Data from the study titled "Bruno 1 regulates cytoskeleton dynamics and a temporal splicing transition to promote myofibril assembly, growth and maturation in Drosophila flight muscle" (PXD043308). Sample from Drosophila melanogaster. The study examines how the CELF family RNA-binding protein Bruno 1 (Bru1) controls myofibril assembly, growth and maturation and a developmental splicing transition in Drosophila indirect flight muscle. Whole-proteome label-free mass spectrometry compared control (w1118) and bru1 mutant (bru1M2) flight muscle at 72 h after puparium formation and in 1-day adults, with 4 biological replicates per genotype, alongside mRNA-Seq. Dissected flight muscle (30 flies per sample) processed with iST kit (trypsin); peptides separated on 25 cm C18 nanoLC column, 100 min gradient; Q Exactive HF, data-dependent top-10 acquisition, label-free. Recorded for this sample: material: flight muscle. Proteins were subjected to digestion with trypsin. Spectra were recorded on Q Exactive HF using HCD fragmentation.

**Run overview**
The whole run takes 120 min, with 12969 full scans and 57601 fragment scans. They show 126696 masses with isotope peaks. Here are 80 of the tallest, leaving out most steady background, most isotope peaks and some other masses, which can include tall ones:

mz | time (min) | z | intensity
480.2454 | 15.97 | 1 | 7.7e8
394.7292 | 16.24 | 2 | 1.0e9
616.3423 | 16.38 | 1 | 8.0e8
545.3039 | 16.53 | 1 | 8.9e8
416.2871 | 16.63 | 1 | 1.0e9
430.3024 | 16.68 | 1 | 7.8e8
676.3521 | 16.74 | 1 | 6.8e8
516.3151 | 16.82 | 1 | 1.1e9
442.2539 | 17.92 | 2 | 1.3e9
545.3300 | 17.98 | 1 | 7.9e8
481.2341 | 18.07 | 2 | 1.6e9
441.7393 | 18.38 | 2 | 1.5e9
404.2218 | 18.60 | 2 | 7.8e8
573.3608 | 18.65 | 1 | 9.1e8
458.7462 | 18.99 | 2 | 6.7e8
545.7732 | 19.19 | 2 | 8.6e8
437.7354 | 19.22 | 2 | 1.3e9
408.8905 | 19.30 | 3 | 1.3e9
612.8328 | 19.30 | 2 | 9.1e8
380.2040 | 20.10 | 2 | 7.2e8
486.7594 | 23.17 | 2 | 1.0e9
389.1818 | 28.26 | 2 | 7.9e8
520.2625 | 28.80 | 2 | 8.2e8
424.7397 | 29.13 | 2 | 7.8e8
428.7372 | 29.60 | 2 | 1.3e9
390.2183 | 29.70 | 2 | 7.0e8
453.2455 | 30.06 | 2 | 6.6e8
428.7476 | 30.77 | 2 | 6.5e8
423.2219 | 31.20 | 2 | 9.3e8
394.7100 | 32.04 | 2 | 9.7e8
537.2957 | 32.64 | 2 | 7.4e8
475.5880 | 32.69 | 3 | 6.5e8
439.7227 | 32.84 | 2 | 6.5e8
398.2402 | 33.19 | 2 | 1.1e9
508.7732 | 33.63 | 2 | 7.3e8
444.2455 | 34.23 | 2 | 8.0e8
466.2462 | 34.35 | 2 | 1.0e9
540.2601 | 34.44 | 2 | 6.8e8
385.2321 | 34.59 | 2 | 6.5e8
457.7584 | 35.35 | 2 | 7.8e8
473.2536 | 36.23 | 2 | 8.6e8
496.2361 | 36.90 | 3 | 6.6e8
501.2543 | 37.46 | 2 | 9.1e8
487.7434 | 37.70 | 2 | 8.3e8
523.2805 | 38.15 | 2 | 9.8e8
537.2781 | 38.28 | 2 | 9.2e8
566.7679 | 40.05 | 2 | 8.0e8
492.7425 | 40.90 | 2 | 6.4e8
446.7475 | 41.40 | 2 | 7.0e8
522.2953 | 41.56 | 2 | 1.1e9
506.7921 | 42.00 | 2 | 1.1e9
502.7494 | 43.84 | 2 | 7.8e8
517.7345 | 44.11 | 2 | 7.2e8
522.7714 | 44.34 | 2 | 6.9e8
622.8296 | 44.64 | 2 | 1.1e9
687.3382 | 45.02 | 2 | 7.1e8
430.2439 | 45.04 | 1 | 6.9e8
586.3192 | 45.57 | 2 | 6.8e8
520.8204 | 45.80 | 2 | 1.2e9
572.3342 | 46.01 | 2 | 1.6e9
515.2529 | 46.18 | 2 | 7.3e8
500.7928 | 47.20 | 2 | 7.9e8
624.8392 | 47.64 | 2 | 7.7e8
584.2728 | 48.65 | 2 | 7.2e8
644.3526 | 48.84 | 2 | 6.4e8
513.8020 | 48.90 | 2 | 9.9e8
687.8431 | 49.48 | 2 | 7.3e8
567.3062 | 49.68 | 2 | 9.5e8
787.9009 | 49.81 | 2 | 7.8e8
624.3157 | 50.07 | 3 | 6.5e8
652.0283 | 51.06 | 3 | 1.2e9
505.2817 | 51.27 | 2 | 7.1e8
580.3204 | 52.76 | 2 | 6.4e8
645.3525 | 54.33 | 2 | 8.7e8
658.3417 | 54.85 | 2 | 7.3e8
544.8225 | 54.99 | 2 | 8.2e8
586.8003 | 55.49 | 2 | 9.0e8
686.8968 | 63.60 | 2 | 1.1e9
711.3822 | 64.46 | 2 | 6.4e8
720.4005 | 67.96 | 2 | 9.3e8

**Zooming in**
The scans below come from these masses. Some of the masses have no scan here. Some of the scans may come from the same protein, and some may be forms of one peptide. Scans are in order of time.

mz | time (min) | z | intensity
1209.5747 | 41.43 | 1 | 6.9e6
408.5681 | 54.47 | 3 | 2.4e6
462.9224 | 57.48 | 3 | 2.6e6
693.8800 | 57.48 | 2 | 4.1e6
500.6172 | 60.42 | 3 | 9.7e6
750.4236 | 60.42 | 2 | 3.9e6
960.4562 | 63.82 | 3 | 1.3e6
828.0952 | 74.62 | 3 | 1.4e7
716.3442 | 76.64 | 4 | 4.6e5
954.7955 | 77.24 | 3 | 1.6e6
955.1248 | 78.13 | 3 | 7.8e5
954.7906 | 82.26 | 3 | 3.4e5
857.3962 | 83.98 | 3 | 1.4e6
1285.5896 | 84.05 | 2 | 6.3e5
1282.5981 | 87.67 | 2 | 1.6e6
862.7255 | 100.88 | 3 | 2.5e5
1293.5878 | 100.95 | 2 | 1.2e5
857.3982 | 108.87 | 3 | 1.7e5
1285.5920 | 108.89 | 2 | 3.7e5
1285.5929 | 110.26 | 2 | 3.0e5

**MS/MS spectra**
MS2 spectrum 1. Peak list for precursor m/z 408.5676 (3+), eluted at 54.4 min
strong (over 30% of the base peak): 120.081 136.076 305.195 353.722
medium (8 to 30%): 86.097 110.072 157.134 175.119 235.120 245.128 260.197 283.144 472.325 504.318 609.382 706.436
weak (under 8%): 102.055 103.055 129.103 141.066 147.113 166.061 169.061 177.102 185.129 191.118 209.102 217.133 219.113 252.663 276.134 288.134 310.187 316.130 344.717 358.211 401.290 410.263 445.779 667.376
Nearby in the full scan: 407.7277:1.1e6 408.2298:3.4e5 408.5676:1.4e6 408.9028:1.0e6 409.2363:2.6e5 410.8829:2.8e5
Possible sequences: {"EGFALPHAILR": "almost certain"}
From: Actin, indirect flight muscle (Act88F, P83967)
Ion assignments: {"86.097": "imm L/I", "102.055": "a1", "110.072": "imm H", "120.081": "imm F", "157.134": "int(AL-CO)", "169.061": "b2-H2O", "175.119": "y1", "185.129": "int(AL)", "191.118": "int(FA-CO)", "209.102": "int(HA)", "219.113": "int(FA)", "235.120": "int(PH)", "276.134": "int(GFA)", "305.195": "y5²⁺", "316.130": "b3-H2O", "353.722": "y6²⁺", "401.290": "y3", "410.263": "y7²⁺", "445.779": "y8²⁺", "472.325": "y4", "609.382": "y5", "706.436": "y6"}

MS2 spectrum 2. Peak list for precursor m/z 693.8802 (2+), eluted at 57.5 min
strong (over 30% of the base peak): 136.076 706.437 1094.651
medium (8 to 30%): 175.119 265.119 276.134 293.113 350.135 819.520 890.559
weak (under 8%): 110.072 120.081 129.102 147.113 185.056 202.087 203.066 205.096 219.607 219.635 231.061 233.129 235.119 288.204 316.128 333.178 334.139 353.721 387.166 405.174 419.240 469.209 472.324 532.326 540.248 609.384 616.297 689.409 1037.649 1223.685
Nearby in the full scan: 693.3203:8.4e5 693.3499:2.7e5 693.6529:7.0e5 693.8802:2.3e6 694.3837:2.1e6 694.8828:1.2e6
Relative to scan 1, this peptide measures about 163.06 Da heavier. Shared peaks include scan 1's y1, y4, y5, y6 and y6²⁺.
Possible sequences: {"YEGFALPHAILR": "almost certain"}
From: Actin, indirect flight muscle (Act88F, P83967)
Ion assignments: {"110.072": "imm H", "120.081": "imm F", "136.076": "imm Y", "175.119": "y1", "205.096": "int(GF)", "235.119": "int(PH)", "265.119": "a2", "276.134": "int(GFA)", "288.204": "y2", "293.113": "b2", "316.128": "int(EGF-H2O)", "334.139": "int(EGF)", "350.135": "b3", "353.721": "y6²⁺", "419.240": "int(ALPH)", "472.324": "y4", "532.326": "int(PHAIL)", "609.384": "y5", "689.409": "y6-NH3", "706.437": "y6", "819.520": "y7", "890.559": "y8", "1094.651": "y10", "1223.685": "y11"}

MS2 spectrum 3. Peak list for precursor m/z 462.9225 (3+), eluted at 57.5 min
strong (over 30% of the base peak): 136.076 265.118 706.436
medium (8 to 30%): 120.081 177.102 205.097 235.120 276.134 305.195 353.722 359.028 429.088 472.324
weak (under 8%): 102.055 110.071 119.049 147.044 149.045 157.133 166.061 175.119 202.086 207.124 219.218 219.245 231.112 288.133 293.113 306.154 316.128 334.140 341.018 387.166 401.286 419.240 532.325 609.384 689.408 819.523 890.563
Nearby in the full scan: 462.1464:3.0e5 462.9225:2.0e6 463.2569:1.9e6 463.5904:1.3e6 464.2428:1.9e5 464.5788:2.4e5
The same neutral mass as scan 2, in a different charge state and at about the same time. Shared peaks include scan 2's b2, y1, y4, y5, y6, y6²⁺, y7 and y8.
Possible sequences: {"YEGFALPHAILR": "almost certain"}
From: Actin, indirect flight muscle (Act88F, P83967)
Ion assignments: {"102.055": "imm E", "110.071": "imm H", "120.081": "imm F", "136.076": "imm Y", "175.119": "y1", "177.102": "int(GF-CO)", "205.097": "int(GF)", "207.124": "int(PH-CO)", "235.120": "int(PH)", "265.118": "a2", "276.134": "int(GFA)", "293.113": "b2", "305.195": "y5²⁺", "306.154": "int(PHA)", "316.128": "int(EGF-H2O)", "334.140": "int(EGF)", "353.722": "y6²⁺", "401.286": "y3", "419.240": "int(ALPH)", "472.324": "y4", "532.325": "int(PHAIL)", "609.384": "y5", "689.408": "y6-NH3", "706.436": "y6", "819.523": "y7", "890.563": "y8"}

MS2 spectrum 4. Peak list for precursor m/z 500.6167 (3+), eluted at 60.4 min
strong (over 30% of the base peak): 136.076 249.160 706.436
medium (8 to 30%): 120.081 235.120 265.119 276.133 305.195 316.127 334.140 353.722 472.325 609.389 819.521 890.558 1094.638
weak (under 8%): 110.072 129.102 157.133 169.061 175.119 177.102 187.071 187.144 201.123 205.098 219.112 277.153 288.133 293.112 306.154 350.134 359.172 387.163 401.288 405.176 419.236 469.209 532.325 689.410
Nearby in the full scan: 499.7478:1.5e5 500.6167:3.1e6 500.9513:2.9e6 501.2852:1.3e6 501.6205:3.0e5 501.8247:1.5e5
Compared with scan 2, the neutral mass is about 113.08 Da heavier. Recurring here: scan 2's y1, y4, y5, y6, y6²⁺, y7, y8 and y10. Shifted by that mass: that scan's y2 to 401.288 (y3 here).
Possible sequences: {"IYEGFALPHAILR": "almost certain"}
From: Actin, indirect flight muscle (Act88F, P83967)
Ion assignments: {"110.072": "imm H", "120.081": "imm F", "136.076": "imm Y", "169.061": "int(EG-H2O)", "175.119": "y1", "177.102": "int(GF-CO)", "187.071": "int(EG)", "205.098": "int(GF)", "219.112": "int(FA)", "235.120": "int(PH)", "249.160": "a2", "265.119": "int(YE-CO)", "276.133": "int(GFA)", "277.153": "b2", "293.112": "int(YE)", "305.195": "y5²⁺", "306.154": "int(PHA)", "316.127": "int(EGF-H2O)", "334.140": "int(EGF)", "350.134": "int(YEG)", "353.722": "y6²⁺", "401.288": "y3", "405.176": "int(EGFA)", "472.325": "y4", "532.325": "int(PHAIL)", "609.389": "y5", "689.410": "y6-NH3", "706.436": "y6", "819.521": "y7", "890.558": "y8", "1094.638": "y10"}

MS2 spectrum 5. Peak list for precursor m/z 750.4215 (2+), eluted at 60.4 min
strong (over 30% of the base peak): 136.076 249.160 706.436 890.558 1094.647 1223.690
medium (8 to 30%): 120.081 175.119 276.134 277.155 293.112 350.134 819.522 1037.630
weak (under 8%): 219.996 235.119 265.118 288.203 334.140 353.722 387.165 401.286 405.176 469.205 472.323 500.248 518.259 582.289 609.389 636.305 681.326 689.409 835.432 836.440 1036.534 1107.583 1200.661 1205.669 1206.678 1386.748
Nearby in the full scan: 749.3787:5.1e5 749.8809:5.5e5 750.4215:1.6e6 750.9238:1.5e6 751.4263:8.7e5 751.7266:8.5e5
The same neutral mass as scan 4, at another charge and at about the same time. Shared peaks include scan 4's y3, y4, y5, y6, y6²⁺, y7, y8 and y10.
Possible sequences: {"IYEGFALPHAILR": "almost certain"}
From: Actin, indirect flight muscle (Act88F, P83967)
Ion assignments: {"120.081": "imm F", "136.076": "imm Y", "175.119": "y1", "235.119": "int(PH)", "249.160": "a2", "265.118": "int(YE-CO)", "276.134": "int(GFA)", "277.155": "b2", "288.203": "y2", "293.112": "int(YE)", "334.140": "int(EGF)", "350.134": "int(YEG)", "353.722": "y6²⁺", "401.286": "y3", "405.176": "int(EGFA)", "472.323": "y4", "609.389": "y5", "681.326": "b6", "689.409": "y6-NH3", "706.436": "y6", "819.522": "y7", "890.558": "y8", "1037.630": "y9", "1094.647": "y10", "1223.690": "y11", "1386.748": "y12"}

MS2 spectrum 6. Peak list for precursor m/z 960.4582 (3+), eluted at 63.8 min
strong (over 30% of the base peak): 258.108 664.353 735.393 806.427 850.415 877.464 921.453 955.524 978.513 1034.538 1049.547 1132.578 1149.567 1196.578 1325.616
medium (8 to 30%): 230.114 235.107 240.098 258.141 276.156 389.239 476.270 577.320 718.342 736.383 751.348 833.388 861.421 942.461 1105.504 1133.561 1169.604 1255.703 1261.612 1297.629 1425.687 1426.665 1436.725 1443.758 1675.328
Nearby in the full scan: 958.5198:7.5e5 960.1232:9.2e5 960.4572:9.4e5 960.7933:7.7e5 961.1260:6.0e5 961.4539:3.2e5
Possible sequences: {"EK(+58.01)LC(+57.02)YVALDFEQEM(+15.99)ATAAASTSLEK": "about even"}
From: Actin, indirect flight muscle (Act88F, P83967) (or a close relative), if the peptide is right
Ion assignments: {"230.114": "int(AAS)", "240.098": "int(EQ-H2O)", "258.108": "int(EQ)", "258.141": "y2-H2O", "276.156": "y2", "389.239": "y3", "476.270": "y4", "577.320": "y5", "664.353": "y6", "718.342": "y14-H2O²⁺", "735.393": "y7", "806.427": "y8", "833.388": "b6-H2O", "877.464": "y9", "978.513": "y10", "1049.547": "y11", "1196.578": "y12", "1297.629": "b10", "1325.616": "y13", "1426.665": "b11"}

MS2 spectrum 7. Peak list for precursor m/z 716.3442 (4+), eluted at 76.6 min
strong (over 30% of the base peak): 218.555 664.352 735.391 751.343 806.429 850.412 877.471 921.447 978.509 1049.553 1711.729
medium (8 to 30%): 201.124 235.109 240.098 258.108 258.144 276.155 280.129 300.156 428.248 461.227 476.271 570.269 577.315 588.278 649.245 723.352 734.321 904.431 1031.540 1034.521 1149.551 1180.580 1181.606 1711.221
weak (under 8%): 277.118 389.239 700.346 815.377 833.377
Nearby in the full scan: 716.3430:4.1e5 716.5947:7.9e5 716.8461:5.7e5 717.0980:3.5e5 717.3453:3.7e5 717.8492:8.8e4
Possible sequences: {"EK(+57.02)LC(+57.02)YVALDFEQEMATAAASTSLEK": "less likely", "(+57.02)-EKLC(+57.02)YVALDFEQEMATAAASTSLEK": "less likely", "E(+57.02)KLC(+57.02)YVALDFEQEMATAAASTSLEK": "less likely"}
The site of the modification is ambiguous.
From: Actin, indirect flight muscle (Act88F, P83967) (or a close relative), if the peptide is right
Ion assignments, taking the likeliest candidate: {"201.124": "int(SL)", "240.098": "int(EQ-H2O)", "258.108": "int(EQ)", "258.144": "y2-H2O", "276.155": "y2", "277.118": "int(FE)", "300.156": "int(ALD)", "389.239": "y3", "428.248": "b3", "461.227": "b7²⁺", "476.271": "y4", "570.269": "b4-H2O", "577.315": "y5", "588.278": "b4", "664.352": "y6", "723.352": "a5", "734.321": "b5-NH3", "735.391": "y7", "751.343": "b5", "806.429": "y8", "833.377": "b6-NH3", "850.412": "b6", "877.471": "y9", "904.431": "b7-NH3", "921.447": "b7", "978.509": "y10", "1031.540": "y11-H2O", "1034.521": "b8", "1049.553": "y11", "1149.551": "b9", "1180.580": "y12"}

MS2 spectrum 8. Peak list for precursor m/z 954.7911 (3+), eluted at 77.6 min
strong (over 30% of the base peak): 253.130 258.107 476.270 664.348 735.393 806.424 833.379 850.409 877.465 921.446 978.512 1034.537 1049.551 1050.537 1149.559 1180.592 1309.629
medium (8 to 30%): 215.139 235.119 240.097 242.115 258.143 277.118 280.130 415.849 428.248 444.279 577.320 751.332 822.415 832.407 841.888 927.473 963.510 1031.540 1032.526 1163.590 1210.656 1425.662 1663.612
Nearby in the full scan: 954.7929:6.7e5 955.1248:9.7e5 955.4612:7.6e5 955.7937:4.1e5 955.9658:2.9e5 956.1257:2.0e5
Possible sequences: {"EK(+57.02)LC(+57.02)YVALDFEQEMATAAASTSLEK": "more likely than not", "E(+57.02)KLC(+57.02)YVALDFEQEMATAAASTSLEK": "less likely"}
The site of the modification is ambiguous.
From: Actin, indirect flight muscle (Act88F, P83967) (or a close relative), if the peptide is right
Ion assignments, taking the likeliest candidate: {"240.097": "int(EQ-H2O)", "258.107": "int(EQ)", "258.143": "y2-H2O", "277.118": "int(FE)", "428.248": "b3", "476.270": "y4", "577.320": "y5", "664.348": "y6", "735.393": "y7", "751.332": "b5", "806.424": "y8", "822.415": "a6", "832.407": "b6-H2O", "833.379": "b6-NH3", "841.888": "b13²⁺", "850.409": "b6", "877.465": "y9", "921.446": "b7", "978.512": "y10", "1031.540": "y11-H2O", "1032.526": "y11-NH3", "1034.537": "b8", "1049.551": "y11", "1149.559": "b9", "1180.592": "y12", "1309.629": "y13", "1425.662": "b11"}

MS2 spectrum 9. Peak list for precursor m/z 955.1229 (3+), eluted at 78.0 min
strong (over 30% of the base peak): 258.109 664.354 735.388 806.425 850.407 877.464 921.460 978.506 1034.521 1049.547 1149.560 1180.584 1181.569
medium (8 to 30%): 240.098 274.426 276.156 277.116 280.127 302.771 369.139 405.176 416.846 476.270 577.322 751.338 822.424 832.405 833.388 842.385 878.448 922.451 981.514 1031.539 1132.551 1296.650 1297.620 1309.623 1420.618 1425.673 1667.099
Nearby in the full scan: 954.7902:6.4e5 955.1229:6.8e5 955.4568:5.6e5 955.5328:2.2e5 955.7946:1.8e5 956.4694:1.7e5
Possible sequences: {"EK(+58.01)LC(+57.02)YVALDFEQEMATAAASTSLEK": "more likely than not"}
From: Actin, indirect flight muscle (Act88F, P83967) (or a close relative), if the peptide is right
Ion assignments: {"240.098": "int(EQ-H2O)", "258.109": "int(EQ)", "276.156": "y2", "277.116": "int(FE)", "405.176": "int(FEQ)", "476.270": "y4", "577.322": "y5", "664.354": "y6", "735.388": "y7", "806.425": "y8", "833.388": "b6-H2O", "842.385": "b13²⁺", "877.464": "y9", "922.451": "b7", "978.506": "y10", "1031.539": "y11-H2O", "1049.547": "y11", "1132.551": "b9-H2O", "1180.584": "y12", "1297.620": "b10", "1309.623": "y13"}

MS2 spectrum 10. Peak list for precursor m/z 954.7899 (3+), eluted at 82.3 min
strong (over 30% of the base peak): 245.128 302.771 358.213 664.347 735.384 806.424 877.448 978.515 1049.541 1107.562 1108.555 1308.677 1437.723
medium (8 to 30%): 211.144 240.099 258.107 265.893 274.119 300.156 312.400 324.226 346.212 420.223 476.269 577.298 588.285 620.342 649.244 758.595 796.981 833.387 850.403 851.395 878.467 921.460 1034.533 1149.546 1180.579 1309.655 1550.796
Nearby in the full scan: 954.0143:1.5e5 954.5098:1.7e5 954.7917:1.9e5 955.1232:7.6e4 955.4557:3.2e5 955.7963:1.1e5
Possible sequences: {"EK(+57.02)LC(+57.02)YVALDFEQEMATAAASTSLEK": "more likely than not", "E(+57.02)KLC(+57.02)YVALDFEQEMATAAASTSLEK": "less likely"}
The site of the modification is ambiguous.
From: Actin, indirect flight muscle (Act88F, P83967) (or a close relative), if the peptide is right
Ion assignments, taking the likeliest candidate: {"240.099": "int(EQ-H2O)", "258.107": "int(EQ)", "274.119": "int(LC(+57.02))", "300.156": "int(ALD)", "476.269": "y4", "588.285": "b4", "664.347": "y6", "735.384": "y7", "806.424": "y8", "833.387": "b6-NH3", "850.403": "b6", "877.448": "y9", "921.460": "b7", "978.515": "y10", "1034.533": "b8", "1049.541": "y11", "1149.546": "b9", "1180.579": "y12", "1309.655": "y13"}

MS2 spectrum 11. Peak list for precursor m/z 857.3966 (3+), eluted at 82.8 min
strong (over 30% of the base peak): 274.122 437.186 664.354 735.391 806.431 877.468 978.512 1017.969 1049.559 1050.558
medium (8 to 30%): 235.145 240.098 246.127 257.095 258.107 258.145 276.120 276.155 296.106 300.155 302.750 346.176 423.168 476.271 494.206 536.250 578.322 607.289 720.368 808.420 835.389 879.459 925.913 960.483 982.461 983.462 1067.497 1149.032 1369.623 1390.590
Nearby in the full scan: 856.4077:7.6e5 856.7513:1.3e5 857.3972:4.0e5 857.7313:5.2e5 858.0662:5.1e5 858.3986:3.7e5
Possible sequences: {"LC(+57.02)YVALDFEQEMATAAASTSLEK + a sodium ion in place of a proton (+21.982 Da) (site open)": "highly likely"}
From: Actin, indirect flight muscle (Act88F, P83967) (or a close relative)
Ion assignments: {"240.098": "int(EQ-H2O)", "246.127": "a2", "258.107": "int(EQ)", "258.145": "y2-H2O", "274.122": "b2", "276.120": "int(STS)", "276.155": "y2", "300.155": "int(ALD)", "423.168": "int(C(+57.02)YV)", "437.186": "b3", "476.271": "y4", "494.206": "int(C(+57.02)YVA)", "536.250": "b4", "607.289": "b5", "664.354": "y6", "720.368": "b6", "735.391": "y7", "806.431": "y8", "835.389": "b7", "877.468": "y9", "925.913": "y17²⁺", "960.483": "y10-H2O", "978.512": "y10", "982.461": "b8", "983.462": "b8+i", "1017.969": "y19²⁺", "1049.559": "y11", "1050.558": "y11+i", "1067.497": "y20²⁺", "1149.032": "y21²⁺", "1390.590": "b11"}

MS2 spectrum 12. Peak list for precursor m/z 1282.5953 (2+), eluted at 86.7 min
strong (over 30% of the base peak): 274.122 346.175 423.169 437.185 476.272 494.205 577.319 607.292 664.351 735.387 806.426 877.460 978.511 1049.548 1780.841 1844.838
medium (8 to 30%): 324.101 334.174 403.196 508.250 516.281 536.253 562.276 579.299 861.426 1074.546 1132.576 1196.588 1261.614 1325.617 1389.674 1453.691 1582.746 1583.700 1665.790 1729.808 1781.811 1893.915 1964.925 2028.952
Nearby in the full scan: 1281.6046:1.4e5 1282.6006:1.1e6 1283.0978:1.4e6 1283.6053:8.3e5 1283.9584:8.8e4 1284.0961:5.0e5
Relative to scan 11, the neutral mass is about 5.99 Da lighter. Recurring here: that scan's b5, y4, y6, y7, y8, y9, y10 and y11.
Possible sequences: {"LC(+57.02)YVALDFEQEM(+15.99)ATAAASTSLEK": "almost certain"}
From: Actin, indirect flight muscle (Act88F, P83967) (or a close relative)
Ion assignments: {"274.122": "b2", "324.101": "int(C(+57.02)Y)", "334.174": "int(YVA)", "423.169": "int(C(+57.02)YV)", "437.185": "b3", "476.272": "y4", "494.205": "int(C(+57.02)YVA)", "536.253": "b4", "577.319": "y5", "579.299": "a5", "607.292": "b5", "664.351": "y6", "735.387": "y7", "806.426": "y8", "877.460": "y9", "978.511": "y10", "1049.548": "y11", "1196.588": "y12", "1325.617": "y13", "1453.691": "y14", "1582.746": "y15", "1665.790": "y16-CH4SO", "1729.808": "y16", "1844.838": "y17", "1893.915": "y18-CH4SO", "2028.952": "y19"}

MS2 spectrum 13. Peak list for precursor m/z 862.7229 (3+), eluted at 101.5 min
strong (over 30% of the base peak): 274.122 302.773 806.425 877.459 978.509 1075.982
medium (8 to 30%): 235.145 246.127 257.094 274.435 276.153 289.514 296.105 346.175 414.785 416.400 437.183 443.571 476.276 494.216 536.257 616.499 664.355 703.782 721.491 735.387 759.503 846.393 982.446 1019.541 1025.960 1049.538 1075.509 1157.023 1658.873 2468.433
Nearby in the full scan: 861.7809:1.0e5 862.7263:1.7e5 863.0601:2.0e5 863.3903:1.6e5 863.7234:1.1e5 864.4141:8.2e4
Compared with scan 11, the neutral mass is about 15.98 Da heavier. The peaks in common include that scan's y2, y4, y6, y7, y8, y9, y10 and y11. Shifted by that mass, divided by the ion's charge: that scan's y19²⁺ to 1025.960, y20²⁺ to 1075.509, y21²⁺ to 1157.023.
Possible sequences: {"LC(+57.02)YVALDFEQEMATAAASTSLEK and a potassium ion in place of a proton (+37.956 Da), position not fixed by the fragments": "highly likely"}
From: Actin, indirect flight muscle (Act88F, P83967) (or a close relative)
Ion assignments: {"246.127": "a2", "274.122": "b2", "276.153": "y2", "437.183": "b3", "476.276": "y4", "536.257": "b4", "664.355": "y6", "735.387": "y7", "806.425": "y8", "877.459": "y9", "978.509": "y10", "1025.960": "y19²⁺", "1049.538": "y11", "1075.509": "y20²⁺", "1157.023": "y21²⁺"}

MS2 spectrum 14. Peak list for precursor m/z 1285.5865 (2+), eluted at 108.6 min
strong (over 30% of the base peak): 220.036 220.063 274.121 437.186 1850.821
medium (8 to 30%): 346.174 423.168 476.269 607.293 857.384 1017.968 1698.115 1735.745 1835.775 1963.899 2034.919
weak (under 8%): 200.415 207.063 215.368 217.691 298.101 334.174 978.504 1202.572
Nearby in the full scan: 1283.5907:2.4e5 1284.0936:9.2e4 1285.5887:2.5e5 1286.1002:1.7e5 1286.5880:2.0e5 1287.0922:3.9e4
Possible sequences: {"LC(+57.02)YVALDFEQEMATAAASTSLEK plus a sodium ion in place of a proton (+21.982 Da), site not determined": "about even"}
From: Actin, indirect flight muscle (Act88F, P83967) (or a close relative), if the peptide is right
Ion assignments: {"274.121": "b2", "334.174": "int(YVA)", "423.168": "int(C(+57.02)YV)", "437.186": "b3", "476.269": "y4", "607.293": "b5", "857.384": "b7", "978.504": "y10", "1017.968": "y19²⁺", "1835.775": "b16", "1850.821": "y17", "1963.899": "y18", "2034.919": "y19"}

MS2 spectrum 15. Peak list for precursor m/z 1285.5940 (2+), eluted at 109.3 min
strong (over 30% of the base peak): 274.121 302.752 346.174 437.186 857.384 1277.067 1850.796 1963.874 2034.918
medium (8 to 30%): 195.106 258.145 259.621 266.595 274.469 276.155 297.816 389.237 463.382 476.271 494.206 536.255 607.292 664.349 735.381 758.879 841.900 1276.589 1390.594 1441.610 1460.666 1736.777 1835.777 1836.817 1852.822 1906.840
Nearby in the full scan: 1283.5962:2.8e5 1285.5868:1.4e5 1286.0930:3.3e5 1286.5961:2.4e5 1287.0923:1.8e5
The same neutral mass as scan 11, at another charge, but 26 min later. A modification may sit on another residue here, which would move the fragments between the two sites. Recurring here: that scan's b3, b4, b5, b11, y2, y4, y6 and y7.
Possible sequences: {"LC(+57.02)YVALDFEQEMATAAASTSLEK + a sodium ion in place of a proton (+21.982 Da) (site open)": "highly likely"}
From: Actin, indirect flight muscle (Act88F, P83967) (or a close relative)
Ion assignments: {"258.145": "y2-H2O", "274.121": "b2", "276.155": "y2", "389.237": "y3", "437.186": "b3", "476.271": "y4", "494.206": "int(C(+57.02)YVA)", "536.255": "b4", "607.292": "b5", "664.349": "y6", "735.381": "y7", "857.384": "b7", "1276.589": "p-H2O²⁺", "1277.067": "p-NH3²⁺", "1390.594": "b11", "1835.777": "b16", "1850.796": "y17", "1906.840": "b17", "1963.874": "y18", "2034.918": "y19"}

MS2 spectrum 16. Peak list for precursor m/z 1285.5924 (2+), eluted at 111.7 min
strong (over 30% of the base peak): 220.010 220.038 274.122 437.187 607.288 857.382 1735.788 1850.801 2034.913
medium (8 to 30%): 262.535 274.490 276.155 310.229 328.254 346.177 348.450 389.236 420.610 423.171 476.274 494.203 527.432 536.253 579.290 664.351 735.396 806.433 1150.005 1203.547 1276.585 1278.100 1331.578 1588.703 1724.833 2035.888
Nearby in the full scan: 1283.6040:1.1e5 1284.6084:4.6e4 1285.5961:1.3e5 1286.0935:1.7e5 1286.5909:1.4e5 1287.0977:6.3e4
The same neutral mass as scan 11, in a different charge state, but 29 min later. A modification may sit on another residue here, which would move the fragments between the two sites. Shared peaks include scan 11's b3, b4, b5, y2, y4, y6, y7 and y8.
Possible sequences: {"LC(+57.02)YVALDFEQEMATAAASTSLEK with a sodium ion in place of a proton (+21.982 Da) (unlocalised)": "highly likely"}
From: Actin, indirect flight muscle (Act88F, P83967) (or a close relative)
Ion assignments: {"274.122": "b2", "276.155": "y2", "389.236": "y3", "423.171": "int(C(+57.02)YV)", "437.187": "b3", "476.274": "y4", "494.203": "int(C(+57.02)YVA)", "536.253": "b4", "607.288": "b5", "664.351": "y6", "735.396": "y7", "806.433": "y8", "1276.585": "p-H2O²⁺", "1588.703": "y15", "1735.788": "y16", "1850.801": "y17", "2034.913": "y19"}

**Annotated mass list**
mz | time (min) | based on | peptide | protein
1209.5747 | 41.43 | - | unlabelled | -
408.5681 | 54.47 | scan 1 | EGFALPHAILR | Act88F
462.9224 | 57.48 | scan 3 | YEGFALPHAILR | Act88F
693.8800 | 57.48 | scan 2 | YEGFALPHAILR | Act88F
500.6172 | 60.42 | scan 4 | IYEGFALPHAILR | Act88F
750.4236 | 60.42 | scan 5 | IYEGFALPHAILR | Act88F
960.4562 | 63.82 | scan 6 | EK(+58.01)LC(+57.02)YVALDFEQEM(+15.99)ATAAASTSLEK (only a guess) | Act88F (or a close relative), if the peptide is right
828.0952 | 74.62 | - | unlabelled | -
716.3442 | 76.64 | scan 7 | EK(+57.02)LC(+57.02)YVALDFEQEMATAAASTSLEK (only a guess) | Act88F (or a close relative), if the peptide is right
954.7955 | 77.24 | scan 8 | EK(+57.02)LC(+57.02)YVALDFEQEMATAAASTSLEK (uncertain) | Act88F (or a close relative), if the peptide is right
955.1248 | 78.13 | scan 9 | EK(+58.01)LC(+57.02)YVALDFEQEMATAAASTSLEK (uncertain) | Act88F (or a close relative), if the peptide is right
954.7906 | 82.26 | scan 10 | EK(+57.02)LC(+57.02)YVALDFEQEMATAAASTSLEK (uncertain) | Act88F (or a close relative), if the peptide is right
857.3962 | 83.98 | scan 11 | LC(+57.02)YVALDFEQEMATAAASTSLEK and a sodium ion in place of a proton (+21.982 Da), position not fixed by the fragments | Act88F (or a close relative)
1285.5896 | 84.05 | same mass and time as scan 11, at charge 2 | LC(+57.02)YVALDFEQEMATAAASTSLEK with a sodium ion in place of a proton (+21.982 Da); the site is not settled | Act88F (or a close relative)
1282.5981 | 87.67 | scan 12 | LC(+57.02)YVALDFEQEM(+15.99)ATAAASTSLEK | Act88F (or a close relative)
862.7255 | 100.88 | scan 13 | LC(+57.02)YVALDFEQEMATAAASTSLEK with a potassium ion in place of a proton (+37.956 Da) (unlocalised) | Act88F (or a close relative)
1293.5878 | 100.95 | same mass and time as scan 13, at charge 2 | LC(+57.02)YVALDFEQEMATAAASTSLEK with a potassium ion in place of a proton (+37.956 Da); the site is not settled | Act88F (or a close relative)
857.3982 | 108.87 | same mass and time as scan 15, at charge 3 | LC(+57.02)YVALDFEQEMATAAASTSLEK, carrying a sodium ion in place of a proton (+21.982 Da) at an undetermined site | Act88F (or a close relative)
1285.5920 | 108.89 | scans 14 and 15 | LC(+57.02)YVALDFEQEMATAAASTSLEK and a sodium ion in place of a proton (+21.982 Da), position not fixed by the fragments | Act88F (or a close relative)
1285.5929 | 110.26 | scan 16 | LC(+57.02)YVALDFEQEMATAAASTSLEK + a sodium ion in place of a proton (+21.982 Da) (site open) | Act88F (or a close relative)

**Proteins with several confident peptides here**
- Scans 1, 2, 3, 4, 5, 11, 12, 13, 15 and 16: 4 peptides of Actin, indirect flight muscle (Act88F, P83967). These scans cover residues 166-178 and 217-239 of its 376 residues. 1 of the peptides could also come from a close relative. Scans 6, 7, 8, 9, 10 and 14 may belong here too.